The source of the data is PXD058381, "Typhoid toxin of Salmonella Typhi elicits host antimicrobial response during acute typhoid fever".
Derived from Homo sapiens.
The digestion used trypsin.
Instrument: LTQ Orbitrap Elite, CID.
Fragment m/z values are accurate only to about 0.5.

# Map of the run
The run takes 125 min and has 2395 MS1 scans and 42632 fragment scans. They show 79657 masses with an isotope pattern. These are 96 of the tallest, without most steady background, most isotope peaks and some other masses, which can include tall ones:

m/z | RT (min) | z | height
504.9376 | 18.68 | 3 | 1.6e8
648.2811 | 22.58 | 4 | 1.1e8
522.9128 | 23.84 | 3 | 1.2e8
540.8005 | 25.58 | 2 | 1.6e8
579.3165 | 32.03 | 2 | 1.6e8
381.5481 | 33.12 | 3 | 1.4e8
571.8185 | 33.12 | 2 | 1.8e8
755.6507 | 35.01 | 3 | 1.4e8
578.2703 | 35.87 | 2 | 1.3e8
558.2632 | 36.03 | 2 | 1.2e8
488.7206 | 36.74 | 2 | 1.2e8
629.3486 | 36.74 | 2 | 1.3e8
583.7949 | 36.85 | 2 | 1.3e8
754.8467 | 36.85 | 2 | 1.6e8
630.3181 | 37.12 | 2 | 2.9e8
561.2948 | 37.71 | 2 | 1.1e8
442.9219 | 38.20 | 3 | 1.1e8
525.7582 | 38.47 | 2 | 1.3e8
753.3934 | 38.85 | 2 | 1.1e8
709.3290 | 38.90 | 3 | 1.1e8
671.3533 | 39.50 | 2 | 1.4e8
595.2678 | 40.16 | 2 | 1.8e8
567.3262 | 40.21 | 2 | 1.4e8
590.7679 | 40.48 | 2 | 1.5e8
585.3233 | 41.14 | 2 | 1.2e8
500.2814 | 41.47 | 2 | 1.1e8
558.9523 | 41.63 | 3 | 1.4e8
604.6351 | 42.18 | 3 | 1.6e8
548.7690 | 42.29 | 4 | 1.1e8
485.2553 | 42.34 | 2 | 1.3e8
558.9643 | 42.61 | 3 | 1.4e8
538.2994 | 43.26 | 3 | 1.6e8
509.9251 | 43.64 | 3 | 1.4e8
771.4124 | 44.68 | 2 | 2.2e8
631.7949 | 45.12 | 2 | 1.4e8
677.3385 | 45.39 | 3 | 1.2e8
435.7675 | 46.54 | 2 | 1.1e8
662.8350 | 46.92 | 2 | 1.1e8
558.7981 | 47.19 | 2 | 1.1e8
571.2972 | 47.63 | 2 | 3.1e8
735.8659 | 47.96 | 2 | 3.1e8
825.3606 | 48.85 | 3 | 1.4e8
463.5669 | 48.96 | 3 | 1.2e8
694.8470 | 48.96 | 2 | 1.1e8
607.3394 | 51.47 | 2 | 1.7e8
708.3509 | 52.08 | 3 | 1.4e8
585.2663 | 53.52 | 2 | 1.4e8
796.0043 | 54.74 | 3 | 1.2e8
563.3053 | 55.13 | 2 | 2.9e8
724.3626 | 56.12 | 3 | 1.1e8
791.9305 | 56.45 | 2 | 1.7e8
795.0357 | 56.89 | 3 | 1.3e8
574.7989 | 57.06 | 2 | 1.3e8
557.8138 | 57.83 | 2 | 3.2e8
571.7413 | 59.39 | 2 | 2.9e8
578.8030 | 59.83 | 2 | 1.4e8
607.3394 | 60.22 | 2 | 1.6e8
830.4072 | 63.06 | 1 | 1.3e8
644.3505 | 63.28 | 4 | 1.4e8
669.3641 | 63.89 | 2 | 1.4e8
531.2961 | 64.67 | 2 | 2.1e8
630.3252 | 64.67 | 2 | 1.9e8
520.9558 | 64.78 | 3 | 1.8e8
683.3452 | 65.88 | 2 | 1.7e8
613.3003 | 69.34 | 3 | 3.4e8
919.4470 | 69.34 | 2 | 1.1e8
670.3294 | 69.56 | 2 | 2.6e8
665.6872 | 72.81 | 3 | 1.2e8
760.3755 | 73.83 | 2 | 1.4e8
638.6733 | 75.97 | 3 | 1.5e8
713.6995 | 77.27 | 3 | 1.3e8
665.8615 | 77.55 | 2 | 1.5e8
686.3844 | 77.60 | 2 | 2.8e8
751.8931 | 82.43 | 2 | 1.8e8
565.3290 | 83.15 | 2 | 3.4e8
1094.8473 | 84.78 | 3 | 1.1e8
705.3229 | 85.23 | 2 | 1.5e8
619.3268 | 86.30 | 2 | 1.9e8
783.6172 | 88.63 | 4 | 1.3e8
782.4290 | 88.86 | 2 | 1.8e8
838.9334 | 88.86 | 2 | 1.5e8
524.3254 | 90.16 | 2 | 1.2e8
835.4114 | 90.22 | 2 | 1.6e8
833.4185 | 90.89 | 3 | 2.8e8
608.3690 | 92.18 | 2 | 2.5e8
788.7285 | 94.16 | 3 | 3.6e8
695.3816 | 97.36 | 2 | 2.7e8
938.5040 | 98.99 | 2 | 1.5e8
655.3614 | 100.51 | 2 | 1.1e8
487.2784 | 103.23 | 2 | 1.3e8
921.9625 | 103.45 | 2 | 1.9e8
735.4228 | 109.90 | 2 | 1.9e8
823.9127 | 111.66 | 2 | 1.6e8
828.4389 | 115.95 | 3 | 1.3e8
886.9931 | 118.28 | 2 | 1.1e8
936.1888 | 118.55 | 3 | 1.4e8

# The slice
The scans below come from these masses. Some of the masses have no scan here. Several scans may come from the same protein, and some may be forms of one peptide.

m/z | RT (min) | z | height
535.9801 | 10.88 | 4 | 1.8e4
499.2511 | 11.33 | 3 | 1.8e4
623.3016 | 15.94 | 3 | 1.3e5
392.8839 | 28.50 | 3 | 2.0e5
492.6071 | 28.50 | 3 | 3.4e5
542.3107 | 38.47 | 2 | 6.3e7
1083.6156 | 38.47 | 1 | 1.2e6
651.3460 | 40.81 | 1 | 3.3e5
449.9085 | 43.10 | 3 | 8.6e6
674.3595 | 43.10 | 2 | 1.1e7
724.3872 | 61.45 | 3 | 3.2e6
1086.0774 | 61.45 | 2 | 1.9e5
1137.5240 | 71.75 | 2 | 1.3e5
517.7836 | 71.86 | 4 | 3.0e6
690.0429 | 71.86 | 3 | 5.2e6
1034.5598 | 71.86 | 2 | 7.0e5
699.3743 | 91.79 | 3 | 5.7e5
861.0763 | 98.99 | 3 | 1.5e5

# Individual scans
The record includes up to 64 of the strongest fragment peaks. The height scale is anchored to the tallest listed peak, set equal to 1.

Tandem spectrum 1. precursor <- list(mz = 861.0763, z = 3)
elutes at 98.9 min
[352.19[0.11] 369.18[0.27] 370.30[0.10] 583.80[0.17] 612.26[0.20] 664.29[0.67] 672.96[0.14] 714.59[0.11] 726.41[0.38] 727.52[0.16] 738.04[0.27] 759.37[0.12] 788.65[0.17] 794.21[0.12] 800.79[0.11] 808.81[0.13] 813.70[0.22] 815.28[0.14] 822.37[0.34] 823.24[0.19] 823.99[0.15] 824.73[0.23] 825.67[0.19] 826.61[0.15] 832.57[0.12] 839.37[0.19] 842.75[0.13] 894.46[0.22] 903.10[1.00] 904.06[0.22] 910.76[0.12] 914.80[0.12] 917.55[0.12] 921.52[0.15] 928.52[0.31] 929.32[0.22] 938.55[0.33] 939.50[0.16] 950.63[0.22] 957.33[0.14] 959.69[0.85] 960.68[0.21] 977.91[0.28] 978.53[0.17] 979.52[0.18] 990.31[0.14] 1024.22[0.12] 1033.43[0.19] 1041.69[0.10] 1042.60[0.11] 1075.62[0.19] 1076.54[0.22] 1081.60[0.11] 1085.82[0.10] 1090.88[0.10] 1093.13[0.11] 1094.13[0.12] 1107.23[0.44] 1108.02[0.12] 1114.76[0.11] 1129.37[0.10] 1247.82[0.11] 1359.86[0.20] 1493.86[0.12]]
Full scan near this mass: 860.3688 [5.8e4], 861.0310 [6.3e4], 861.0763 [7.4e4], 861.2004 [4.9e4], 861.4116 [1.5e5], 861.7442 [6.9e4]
Identified fragments: y3 at 369.18, y6 at 726.41, y7 at 839.37, y8 at 938.55, y9 at 1075.62, y12(2+) at 738.04, y13(2+) at 788.65, y16(2+) at 903.10, y17(2+) at 959.69, y19(2+) at 1081.60, b6 at 664.29, b15(2+) at 822.37, b17(2+) at 928.52, b18(2+) at 977.91, b19(2+) at 1042.60, b20(2+) at 1107.23, y3-17 at 352.19, y8-17 at 921.52, y17-18(2+) at 950.63, y18-18(2+) at 1024.22, b7-18 at 759.37, y18(2+) or b19-18(2+) at 1033.43, y6+i at 727.52, y8+i at 939.50
Peptide matches: {"C[+57.0215]TASN[-17.0265]FLGTATHDFHVIVEEPPR": "likely, 70%", "anything else": "unlikely, 30%"}
From: Neural cell adhesion molecule L1-like protein (CHL1, O00533), if the peptide is right

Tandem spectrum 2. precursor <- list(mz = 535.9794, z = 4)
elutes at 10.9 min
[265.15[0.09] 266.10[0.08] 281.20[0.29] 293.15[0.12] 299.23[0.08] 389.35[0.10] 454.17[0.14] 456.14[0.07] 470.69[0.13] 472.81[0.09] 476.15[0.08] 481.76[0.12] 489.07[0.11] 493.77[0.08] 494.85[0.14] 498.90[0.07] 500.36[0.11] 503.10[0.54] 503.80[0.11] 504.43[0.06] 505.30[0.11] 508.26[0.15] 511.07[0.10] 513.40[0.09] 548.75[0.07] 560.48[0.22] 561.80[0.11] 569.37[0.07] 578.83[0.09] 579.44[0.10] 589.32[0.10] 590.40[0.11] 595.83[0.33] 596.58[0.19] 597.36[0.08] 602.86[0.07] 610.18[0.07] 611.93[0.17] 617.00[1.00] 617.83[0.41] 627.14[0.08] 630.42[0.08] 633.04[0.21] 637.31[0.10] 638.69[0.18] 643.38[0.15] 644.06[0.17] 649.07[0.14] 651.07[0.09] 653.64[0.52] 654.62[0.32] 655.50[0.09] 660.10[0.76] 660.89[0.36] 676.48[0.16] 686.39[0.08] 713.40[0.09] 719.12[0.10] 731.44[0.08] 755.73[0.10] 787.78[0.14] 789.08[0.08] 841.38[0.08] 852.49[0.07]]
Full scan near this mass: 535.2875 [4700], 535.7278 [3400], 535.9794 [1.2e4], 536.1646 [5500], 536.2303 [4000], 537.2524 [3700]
Identified fragments: no assignments
Peptide matches: unknown

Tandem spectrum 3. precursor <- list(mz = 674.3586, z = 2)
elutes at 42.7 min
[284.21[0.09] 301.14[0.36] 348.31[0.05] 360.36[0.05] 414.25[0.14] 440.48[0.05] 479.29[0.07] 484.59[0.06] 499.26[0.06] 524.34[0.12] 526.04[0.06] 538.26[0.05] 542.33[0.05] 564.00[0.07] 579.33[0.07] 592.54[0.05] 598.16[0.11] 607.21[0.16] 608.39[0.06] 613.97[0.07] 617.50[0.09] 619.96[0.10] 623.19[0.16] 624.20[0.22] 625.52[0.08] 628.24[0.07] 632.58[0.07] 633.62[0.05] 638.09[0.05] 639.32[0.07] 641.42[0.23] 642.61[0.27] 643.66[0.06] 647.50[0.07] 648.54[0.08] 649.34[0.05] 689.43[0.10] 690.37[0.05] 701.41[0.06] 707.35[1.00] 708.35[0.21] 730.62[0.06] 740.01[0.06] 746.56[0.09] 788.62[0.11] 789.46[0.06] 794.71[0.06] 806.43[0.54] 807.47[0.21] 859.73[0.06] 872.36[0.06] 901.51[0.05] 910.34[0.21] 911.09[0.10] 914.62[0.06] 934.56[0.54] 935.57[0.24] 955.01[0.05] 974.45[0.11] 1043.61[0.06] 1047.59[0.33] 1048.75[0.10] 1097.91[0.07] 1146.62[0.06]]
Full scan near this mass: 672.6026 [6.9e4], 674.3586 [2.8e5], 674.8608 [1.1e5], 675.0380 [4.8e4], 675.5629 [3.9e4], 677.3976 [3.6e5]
Identified fragments: y3 at 348.31, y4 at 479.29, y6 at 707.35, y7 at 806.43, y8 at 934.56, y9 at 1047.59, y10 at 1146.62, y11(2+) at 617.50, b3 at 301.14, b4 at 414.25, b5 at 542.33, b6 at 641.42, b3-17 at 284.21, b5-18 at 524.34, y6+i at 708.35, y7+i at 807.47, y8+i at 935.57, y9+i at 1048.75
Peptide matches: {"NSVIKVPMMNSK": "confident, 99%"}
From: Plasma protease C1 inhibitor (SERPING1, P05155)

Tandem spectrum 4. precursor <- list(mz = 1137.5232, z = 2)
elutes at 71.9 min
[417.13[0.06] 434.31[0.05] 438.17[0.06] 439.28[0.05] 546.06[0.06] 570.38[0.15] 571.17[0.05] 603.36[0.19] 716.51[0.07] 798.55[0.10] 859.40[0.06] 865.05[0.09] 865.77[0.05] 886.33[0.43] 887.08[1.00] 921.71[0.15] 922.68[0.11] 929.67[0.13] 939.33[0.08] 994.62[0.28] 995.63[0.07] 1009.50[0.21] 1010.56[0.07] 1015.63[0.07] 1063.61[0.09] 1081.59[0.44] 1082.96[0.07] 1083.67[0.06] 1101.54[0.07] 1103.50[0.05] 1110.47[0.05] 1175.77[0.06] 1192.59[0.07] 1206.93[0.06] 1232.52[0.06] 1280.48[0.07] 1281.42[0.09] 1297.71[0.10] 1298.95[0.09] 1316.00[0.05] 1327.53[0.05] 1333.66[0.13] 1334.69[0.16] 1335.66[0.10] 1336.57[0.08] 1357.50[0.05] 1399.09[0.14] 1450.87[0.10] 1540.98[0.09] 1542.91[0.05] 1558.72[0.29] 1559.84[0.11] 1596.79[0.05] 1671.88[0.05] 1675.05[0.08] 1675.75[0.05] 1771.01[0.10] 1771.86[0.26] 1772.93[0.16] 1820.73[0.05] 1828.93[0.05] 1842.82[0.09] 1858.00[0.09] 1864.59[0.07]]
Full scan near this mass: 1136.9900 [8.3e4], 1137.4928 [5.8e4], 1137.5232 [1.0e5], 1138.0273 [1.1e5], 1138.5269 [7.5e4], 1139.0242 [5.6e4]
Identified fragments: y5 at 570.38, y7 at 798.55, y9 at 994.62, y10 at 1081.59, y12 at 1297.71, y14 at 1558.72, y15 at 1671.88, y16(2+) at 865.05, y17 at 1858.00, y17(2+) at 929.67, b4 at 417.13, b6 at 603.36, b7 at 716.51, b12 at 1280.48, b17(2+) at 921.71, y10-18 at 1063.61, y11-18 at 1192.59, b8-17 at 859.40, y9+i at 995.63, y14+i at 1559.84
Peptide matches: {"[+27.9949]-MSAVEGIC[+57.0215]TSESPVIDHQGTK": "likely, 80%", "MS[+27.9949]AVEGIC[+57.0215]TSESPVIDHQGTK": "unlikely, 5%", "anything else": "unlikely, 15%"}
From: Complement C5 (C5, P01031)

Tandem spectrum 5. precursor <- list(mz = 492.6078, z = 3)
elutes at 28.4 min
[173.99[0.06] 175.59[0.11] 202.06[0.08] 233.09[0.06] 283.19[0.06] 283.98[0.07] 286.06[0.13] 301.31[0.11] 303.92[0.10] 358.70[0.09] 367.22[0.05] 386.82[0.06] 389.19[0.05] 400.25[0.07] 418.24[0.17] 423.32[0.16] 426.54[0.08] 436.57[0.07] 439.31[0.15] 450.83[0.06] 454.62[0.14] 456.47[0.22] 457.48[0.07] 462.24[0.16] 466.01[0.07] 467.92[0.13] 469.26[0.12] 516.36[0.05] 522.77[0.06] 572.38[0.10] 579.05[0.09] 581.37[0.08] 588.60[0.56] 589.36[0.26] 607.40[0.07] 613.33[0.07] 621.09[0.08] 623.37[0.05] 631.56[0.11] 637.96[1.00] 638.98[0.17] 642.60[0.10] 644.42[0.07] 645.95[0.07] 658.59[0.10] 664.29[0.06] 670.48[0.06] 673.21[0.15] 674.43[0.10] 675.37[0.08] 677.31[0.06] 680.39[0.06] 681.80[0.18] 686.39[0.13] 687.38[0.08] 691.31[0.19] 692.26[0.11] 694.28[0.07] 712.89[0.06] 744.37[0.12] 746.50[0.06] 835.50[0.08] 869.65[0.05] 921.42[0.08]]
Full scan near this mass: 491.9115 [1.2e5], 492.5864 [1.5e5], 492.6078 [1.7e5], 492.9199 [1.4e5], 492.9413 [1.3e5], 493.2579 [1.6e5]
Compared with scan 3, this peptide measures about 128.10 Da heavier. Shared peaks include scan 3's b3. Shifted by that mass, divided by the ion's charge: that scan's y4 to 607.40 (y5 here), y6 to 835.50 (y7 here), y11(2+) to 681.80 (y12(2+) here).
Identified fragments: y5 at 607.40, y7 at 835.50, y7(2+) at 418.24, y8(2+) at 467.92, y10(2+) at 588.60, y11(2+) at 637.96, y12(2+) at 681.80, b2 at 202.06, b3 at 301.31, b8 at 869.65, b3-18 at 283.19, b6-18 at 623.37, a2 at 173.99
Peptide matches: {"NSVIKVPMMNSKK": "confident, 99%"}
From: Plasma protease C1 inhibitor (SERPING1, P05155)

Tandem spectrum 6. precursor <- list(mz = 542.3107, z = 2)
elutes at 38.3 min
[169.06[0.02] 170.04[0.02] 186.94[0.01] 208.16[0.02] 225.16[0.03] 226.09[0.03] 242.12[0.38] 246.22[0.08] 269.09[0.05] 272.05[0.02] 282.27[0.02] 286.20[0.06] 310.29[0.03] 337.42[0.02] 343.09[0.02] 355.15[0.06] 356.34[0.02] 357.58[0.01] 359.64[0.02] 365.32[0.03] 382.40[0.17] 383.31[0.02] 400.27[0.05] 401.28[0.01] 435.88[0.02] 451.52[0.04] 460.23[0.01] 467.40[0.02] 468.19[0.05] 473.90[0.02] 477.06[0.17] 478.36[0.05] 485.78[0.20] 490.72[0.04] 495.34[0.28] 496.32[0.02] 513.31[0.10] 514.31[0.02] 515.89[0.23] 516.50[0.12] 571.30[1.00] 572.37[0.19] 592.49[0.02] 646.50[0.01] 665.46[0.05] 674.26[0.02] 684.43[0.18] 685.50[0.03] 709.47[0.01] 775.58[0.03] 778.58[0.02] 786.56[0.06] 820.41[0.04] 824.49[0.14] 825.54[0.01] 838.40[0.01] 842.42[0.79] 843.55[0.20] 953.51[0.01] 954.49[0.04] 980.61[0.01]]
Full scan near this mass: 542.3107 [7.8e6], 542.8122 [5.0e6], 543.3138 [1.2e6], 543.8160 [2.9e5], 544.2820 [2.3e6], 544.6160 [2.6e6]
Identified fragments: y2 at 246.22, y5 at 571.30, y5(2+) at 286.20, y6 at 684.43, y8 at 842.42, y9(2+) at 485.78, b2 at 242.12, b4 at 400.27, b5 at 513.31, b7 at 709.47, y8-18 at 824.49, y9-18(2+) at 477.06, b2-17 at 225.16, b3-17 at 282.27, b5-18 at 495.34, b8-18 at 820.41, b4+i at 401.28, b5+i at 514.31, y5+i at 572.37, y6+i at 685.50, y8+i at 843.55
Peptide matches: {"LQGTLPVEAR": "confident, 99%"}
From: Complement C5 (C5, P01031)

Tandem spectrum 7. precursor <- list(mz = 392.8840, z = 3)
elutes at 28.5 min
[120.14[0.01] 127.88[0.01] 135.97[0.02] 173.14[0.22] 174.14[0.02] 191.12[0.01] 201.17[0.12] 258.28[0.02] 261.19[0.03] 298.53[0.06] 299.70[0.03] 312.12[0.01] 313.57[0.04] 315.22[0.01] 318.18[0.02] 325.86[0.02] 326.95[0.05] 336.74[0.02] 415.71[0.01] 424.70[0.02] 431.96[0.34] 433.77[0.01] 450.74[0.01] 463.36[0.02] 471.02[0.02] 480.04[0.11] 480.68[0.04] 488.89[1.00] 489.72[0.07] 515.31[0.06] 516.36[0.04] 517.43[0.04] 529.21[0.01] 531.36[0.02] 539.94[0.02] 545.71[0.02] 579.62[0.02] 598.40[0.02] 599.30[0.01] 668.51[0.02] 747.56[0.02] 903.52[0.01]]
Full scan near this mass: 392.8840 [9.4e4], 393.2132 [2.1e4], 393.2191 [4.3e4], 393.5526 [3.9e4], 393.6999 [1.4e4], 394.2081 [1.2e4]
Identified fragments: y8(2+) at 431.96, y9(2+) at 488.89, b2 at 201.17, y9-18(2+) at 480.04, a2 at 173.14
Peptide matches: {"ISNSSTANRVK": "likely, 80%", "anything else": "unlikely, 20%"}
From: General transcription factor 3C polypeptide 1 (GTF3C1, Q12789), if the peptide is right

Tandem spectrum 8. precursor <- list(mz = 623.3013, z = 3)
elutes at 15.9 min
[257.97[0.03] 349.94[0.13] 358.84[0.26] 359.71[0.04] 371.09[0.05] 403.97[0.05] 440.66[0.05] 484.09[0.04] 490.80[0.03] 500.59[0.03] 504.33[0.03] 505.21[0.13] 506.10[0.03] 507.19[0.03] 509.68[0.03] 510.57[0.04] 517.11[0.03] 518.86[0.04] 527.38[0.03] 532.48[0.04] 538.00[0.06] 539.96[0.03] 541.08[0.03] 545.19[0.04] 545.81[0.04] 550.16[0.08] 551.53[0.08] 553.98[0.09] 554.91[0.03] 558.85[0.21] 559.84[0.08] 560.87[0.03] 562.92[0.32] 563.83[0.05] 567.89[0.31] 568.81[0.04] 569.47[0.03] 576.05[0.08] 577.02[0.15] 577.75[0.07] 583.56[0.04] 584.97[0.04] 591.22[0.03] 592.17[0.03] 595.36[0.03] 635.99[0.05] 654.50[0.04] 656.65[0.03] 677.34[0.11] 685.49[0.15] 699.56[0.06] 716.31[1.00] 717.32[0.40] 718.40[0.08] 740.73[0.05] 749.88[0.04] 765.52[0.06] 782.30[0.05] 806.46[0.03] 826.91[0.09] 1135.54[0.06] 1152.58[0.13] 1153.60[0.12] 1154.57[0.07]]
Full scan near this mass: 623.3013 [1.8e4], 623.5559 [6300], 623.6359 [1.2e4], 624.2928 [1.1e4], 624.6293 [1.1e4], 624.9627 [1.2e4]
Identified fragments: y5 at 505.21, y7 at 716.31, y7(2+) at 358.84, y13(2+) at 685.49, b2 at 257.97, b3 at 371.09, b9(2+) at 527.38, b10 at 1152.58, b10(2+) at 577.02, b10-18(2+) at 567.89, y5+i at 506.10, y7+i at 717.32
Peptide matches: {"[+27.9949]-DNLQHKDSSVPNTGTAR": "probable, 85%", "anything else": "unlikely, 15%"}
From: Complement C5 (C5, P01031)

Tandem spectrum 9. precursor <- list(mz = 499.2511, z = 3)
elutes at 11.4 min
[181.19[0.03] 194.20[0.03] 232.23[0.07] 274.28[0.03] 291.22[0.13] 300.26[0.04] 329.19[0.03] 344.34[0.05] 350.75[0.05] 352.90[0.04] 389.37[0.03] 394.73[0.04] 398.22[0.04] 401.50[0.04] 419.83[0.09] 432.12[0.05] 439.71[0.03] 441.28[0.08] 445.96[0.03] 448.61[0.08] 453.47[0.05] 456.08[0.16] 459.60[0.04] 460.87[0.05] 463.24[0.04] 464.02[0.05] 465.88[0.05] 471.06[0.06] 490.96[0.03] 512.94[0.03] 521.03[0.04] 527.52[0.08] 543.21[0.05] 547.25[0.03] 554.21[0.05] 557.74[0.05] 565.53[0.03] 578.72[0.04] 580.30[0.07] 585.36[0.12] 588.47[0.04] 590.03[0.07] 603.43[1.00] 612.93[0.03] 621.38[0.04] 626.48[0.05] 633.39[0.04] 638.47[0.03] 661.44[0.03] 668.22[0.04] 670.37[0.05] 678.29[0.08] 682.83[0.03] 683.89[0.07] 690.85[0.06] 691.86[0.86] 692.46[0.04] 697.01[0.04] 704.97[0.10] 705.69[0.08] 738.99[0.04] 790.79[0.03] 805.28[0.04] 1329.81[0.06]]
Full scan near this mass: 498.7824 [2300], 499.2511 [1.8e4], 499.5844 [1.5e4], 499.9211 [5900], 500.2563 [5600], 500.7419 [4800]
Identified fragments: no assignments
Peptide matches: unidentified

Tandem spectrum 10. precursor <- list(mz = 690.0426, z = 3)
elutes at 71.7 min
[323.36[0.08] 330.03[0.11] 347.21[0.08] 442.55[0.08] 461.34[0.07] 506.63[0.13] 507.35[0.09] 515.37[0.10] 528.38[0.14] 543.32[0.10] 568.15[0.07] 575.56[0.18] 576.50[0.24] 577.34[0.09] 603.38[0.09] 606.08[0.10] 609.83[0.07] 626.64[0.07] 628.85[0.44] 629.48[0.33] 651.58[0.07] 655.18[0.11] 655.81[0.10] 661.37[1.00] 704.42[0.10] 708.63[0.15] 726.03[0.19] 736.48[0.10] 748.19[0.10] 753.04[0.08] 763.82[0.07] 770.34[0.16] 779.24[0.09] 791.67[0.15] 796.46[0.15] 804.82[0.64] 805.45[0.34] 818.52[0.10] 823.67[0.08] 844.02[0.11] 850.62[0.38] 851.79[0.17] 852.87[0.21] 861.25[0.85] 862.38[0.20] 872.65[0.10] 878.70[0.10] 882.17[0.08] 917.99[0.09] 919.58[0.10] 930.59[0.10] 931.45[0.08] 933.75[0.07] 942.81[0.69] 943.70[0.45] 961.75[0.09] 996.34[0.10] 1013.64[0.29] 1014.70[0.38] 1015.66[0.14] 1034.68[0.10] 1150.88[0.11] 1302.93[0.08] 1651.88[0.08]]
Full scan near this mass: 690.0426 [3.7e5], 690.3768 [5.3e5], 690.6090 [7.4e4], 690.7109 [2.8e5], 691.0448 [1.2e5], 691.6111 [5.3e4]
Identified fragments: y3 at 347.21, y6 at 736.48, y7 at 850.62, y8 at 1013.64, y8(2+) at 507.35, y9 at 1150.88, y10(2+) at 626.64, y13(2+) at 804.82, y14(2+) at 861.25, y15(2+) at 942.81, y15(3+) at 628.85, y16(3+) at 661.37, b4 at 461.34, b6 at 704.42, b9(2+) at 528.38, b10(2+) at 609.83, b15(2+) at 917.99, b16(2+) at 961.75, y15-18(2+) at 933.75, y7+i at 851.79
Peptide matches: {"SPYIDKITHYNYLILSK": "confident, 99%"}
From: Complement C5 (C5, P01031)

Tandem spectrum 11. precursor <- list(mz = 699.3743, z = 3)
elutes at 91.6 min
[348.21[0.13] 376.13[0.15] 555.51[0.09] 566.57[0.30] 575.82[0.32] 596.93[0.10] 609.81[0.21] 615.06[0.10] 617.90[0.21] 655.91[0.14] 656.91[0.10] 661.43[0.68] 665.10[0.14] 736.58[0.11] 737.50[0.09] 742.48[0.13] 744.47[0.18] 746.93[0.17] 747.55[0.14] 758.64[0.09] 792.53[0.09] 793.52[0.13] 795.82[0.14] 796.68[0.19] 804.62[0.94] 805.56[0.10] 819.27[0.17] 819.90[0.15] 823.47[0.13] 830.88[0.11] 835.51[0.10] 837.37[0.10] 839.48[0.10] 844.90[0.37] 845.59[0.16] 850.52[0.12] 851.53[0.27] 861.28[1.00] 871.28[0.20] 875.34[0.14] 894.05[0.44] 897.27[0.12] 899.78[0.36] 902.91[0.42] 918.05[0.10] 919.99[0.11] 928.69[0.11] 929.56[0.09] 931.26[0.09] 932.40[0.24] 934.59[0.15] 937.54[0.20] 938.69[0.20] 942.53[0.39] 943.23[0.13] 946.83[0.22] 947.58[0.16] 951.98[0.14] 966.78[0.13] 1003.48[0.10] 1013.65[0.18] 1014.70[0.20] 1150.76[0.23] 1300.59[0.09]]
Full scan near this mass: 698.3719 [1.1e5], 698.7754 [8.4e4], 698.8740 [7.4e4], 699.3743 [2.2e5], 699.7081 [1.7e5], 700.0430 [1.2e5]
Compared with scan 10, this peptide measures about 28.00 Da heavier. Shared peaks include that scan's y6, y7, y8, y9, y13(2+), y14(2+), y15(2+) and y16(3+). Moved by the same mass, divided by the ion's charge: that scan's b15(2+) to 932.40.
Identified fragments: y6 at 736.58, y7 at 850.52, y8 at 1013.65, y9 at 1150.76, y9(2+) at 575.82, y12(2+) at 746.93, y13(2+) at 804.62, y14(2+) at 861.28, y15(2+) at 942.53, y16(3+) at 661.43, b3 at 376.13, b7 at 845.59, b13(2+) at 819.27, b15(2+) at 932.40, y5-18 at 555.51, b10-18(2+) at 615.06, b16-18(2+) at 966.78, a3 at 348.21
Peptide matches: {"[+27.9949]-SPYIDKITHYNYLILSK": "likely, 65%", "S[+27.9949]PYIDKITHYNYLILSK": "unlikely, 15%", "anything else": "unlikely, 20%"}
From: Complement C5 (C5, P01031)

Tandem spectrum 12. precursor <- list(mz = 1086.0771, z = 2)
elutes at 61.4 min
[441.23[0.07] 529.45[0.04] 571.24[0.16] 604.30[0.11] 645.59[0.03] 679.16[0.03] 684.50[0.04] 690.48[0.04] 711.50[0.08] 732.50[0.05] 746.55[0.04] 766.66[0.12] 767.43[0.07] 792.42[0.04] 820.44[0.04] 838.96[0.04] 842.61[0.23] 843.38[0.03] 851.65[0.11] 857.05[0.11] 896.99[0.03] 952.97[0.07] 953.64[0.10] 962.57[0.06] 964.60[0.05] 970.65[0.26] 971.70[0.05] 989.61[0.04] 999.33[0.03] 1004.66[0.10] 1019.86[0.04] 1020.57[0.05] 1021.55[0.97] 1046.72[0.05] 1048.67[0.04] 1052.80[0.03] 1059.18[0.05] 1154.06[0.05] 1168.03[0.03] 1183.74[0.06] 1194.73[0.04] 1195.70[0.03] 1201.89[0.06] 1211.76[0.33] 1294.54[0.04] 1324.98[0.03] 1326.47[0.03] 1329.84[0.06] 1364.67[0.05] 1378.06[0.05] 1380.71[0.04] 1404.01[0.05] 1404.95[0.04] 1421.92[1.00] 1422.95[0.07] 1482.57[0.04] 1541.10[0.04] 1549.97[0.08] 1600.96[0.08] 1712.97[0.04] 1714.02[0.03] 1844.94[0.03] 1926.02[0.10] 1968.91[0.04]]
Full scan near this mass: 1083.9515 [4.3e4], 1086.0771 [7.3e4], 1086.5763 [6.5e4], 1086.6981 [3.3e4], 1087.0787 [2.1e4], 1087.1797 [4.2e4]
Against scan 6, this peptide measures about 1087.53 Da heavier. The peaks in common include that scan's y5, y6 and y8. Moved by the same mass: scan 6's b2 to 1329.84 (b11 here), b5 to 1600.96 (b14 here).
Identified fragments: y5 at 571.24, y6 at 684.50, y8 at 842.61, y9 at 970.65, y11 at 1211.76, y12 at 1324.98, y13 at 1421.92, y13(2+) at 711.50, y14 at 1549.97, y15 at 1712.97, y15(2+) at 857.05, y17(2+) at 964.60, y18(2+) at 1021.55, b11 at 1329.84, b14 at 1600.96, b17 at 1926.02, y9-17 at 953.64, y11-17 at 1194.73, y13-18 at 1404.01, y14-18(2+) at 766.66, b4-18 at 441.23, b5-18 at 604.30, b6-18 at 732.50, b10-18 at 1183.74, y9+i at 971.70, y11-17+i at 1195.70, y13+i at 1422.95, y15+i at 1714.02
Peptide matches: {"ENSQYQPIKLQGTLPVEAR": "confident, 99%"}
From: Complement C5 (C5, P01031)

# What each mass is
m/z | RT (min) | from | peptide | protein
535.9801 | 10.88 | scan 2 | no label | -
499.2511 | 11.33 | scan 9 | no label | -
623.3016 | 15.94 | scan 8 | [+27.9949]-DNLQHKDSSVPNTGTAR | C5
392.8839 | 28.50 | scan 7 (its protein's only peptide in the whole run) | ISNSSTANRVK (uncertain) | GTF3C1, if the peptide is right (rests on one peptide)
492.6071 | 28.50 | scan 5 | NSVIKVPMMNSKK | SERPING1
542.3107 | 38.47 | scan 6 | LQGTLPVEAR | C5
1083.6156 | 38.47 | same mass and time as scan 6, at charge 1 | LQGTLPVEAR | C5
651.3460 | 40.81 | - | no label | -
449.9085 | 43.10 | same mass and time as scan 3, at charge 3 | NSVIKVPMMNSK | SERPING1
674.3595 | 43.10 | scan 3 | NSVIKVPMMNSK | SERPING1
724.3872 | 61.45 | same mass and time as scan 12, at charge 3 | ENSQYQPIKLQGTLPVEAR | C5
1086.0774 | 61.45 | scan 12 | ENSQYQPIKLQGTLPVEAR | C5
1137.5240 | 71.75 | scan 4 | [+27.9949]-MSAVEGIC[+57.0215]TSESPVIDHQGTK (site uncertain) | C5
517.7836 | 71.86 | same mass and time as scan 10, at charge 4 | SPYIDKITHYNYLILSK | C5
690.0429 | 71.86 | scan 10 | SPYIDKITHYNYLILSK | C5
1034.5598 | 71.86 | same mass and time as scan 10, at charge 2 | SPYIDKITHYNYLILSK | C5
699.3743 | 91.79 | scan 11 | [+27.9949]-SPYIDKITHYNYLILSK (site uncertain) | C5
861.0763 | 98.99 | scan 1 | C[+57.0215]TASN[-17.0265]FLGTATHDFHVIVEEPPR (uncertain) | CHL1, if the peptide is right

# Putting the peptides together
- Scans 3 and 5: 2 peptides of Plasma protease C1 inhibitor (SERPING1, P05155). These scans cover residues 317-329 of its 500 residues.
- Scans 4, 6, 8, 10, 11 and 12: 5 peptides of Complement C5 (C5, P01031). These scans cover residues 490-506, 859-879, 1120-1138 and 1230-1246 of its 1676 residues.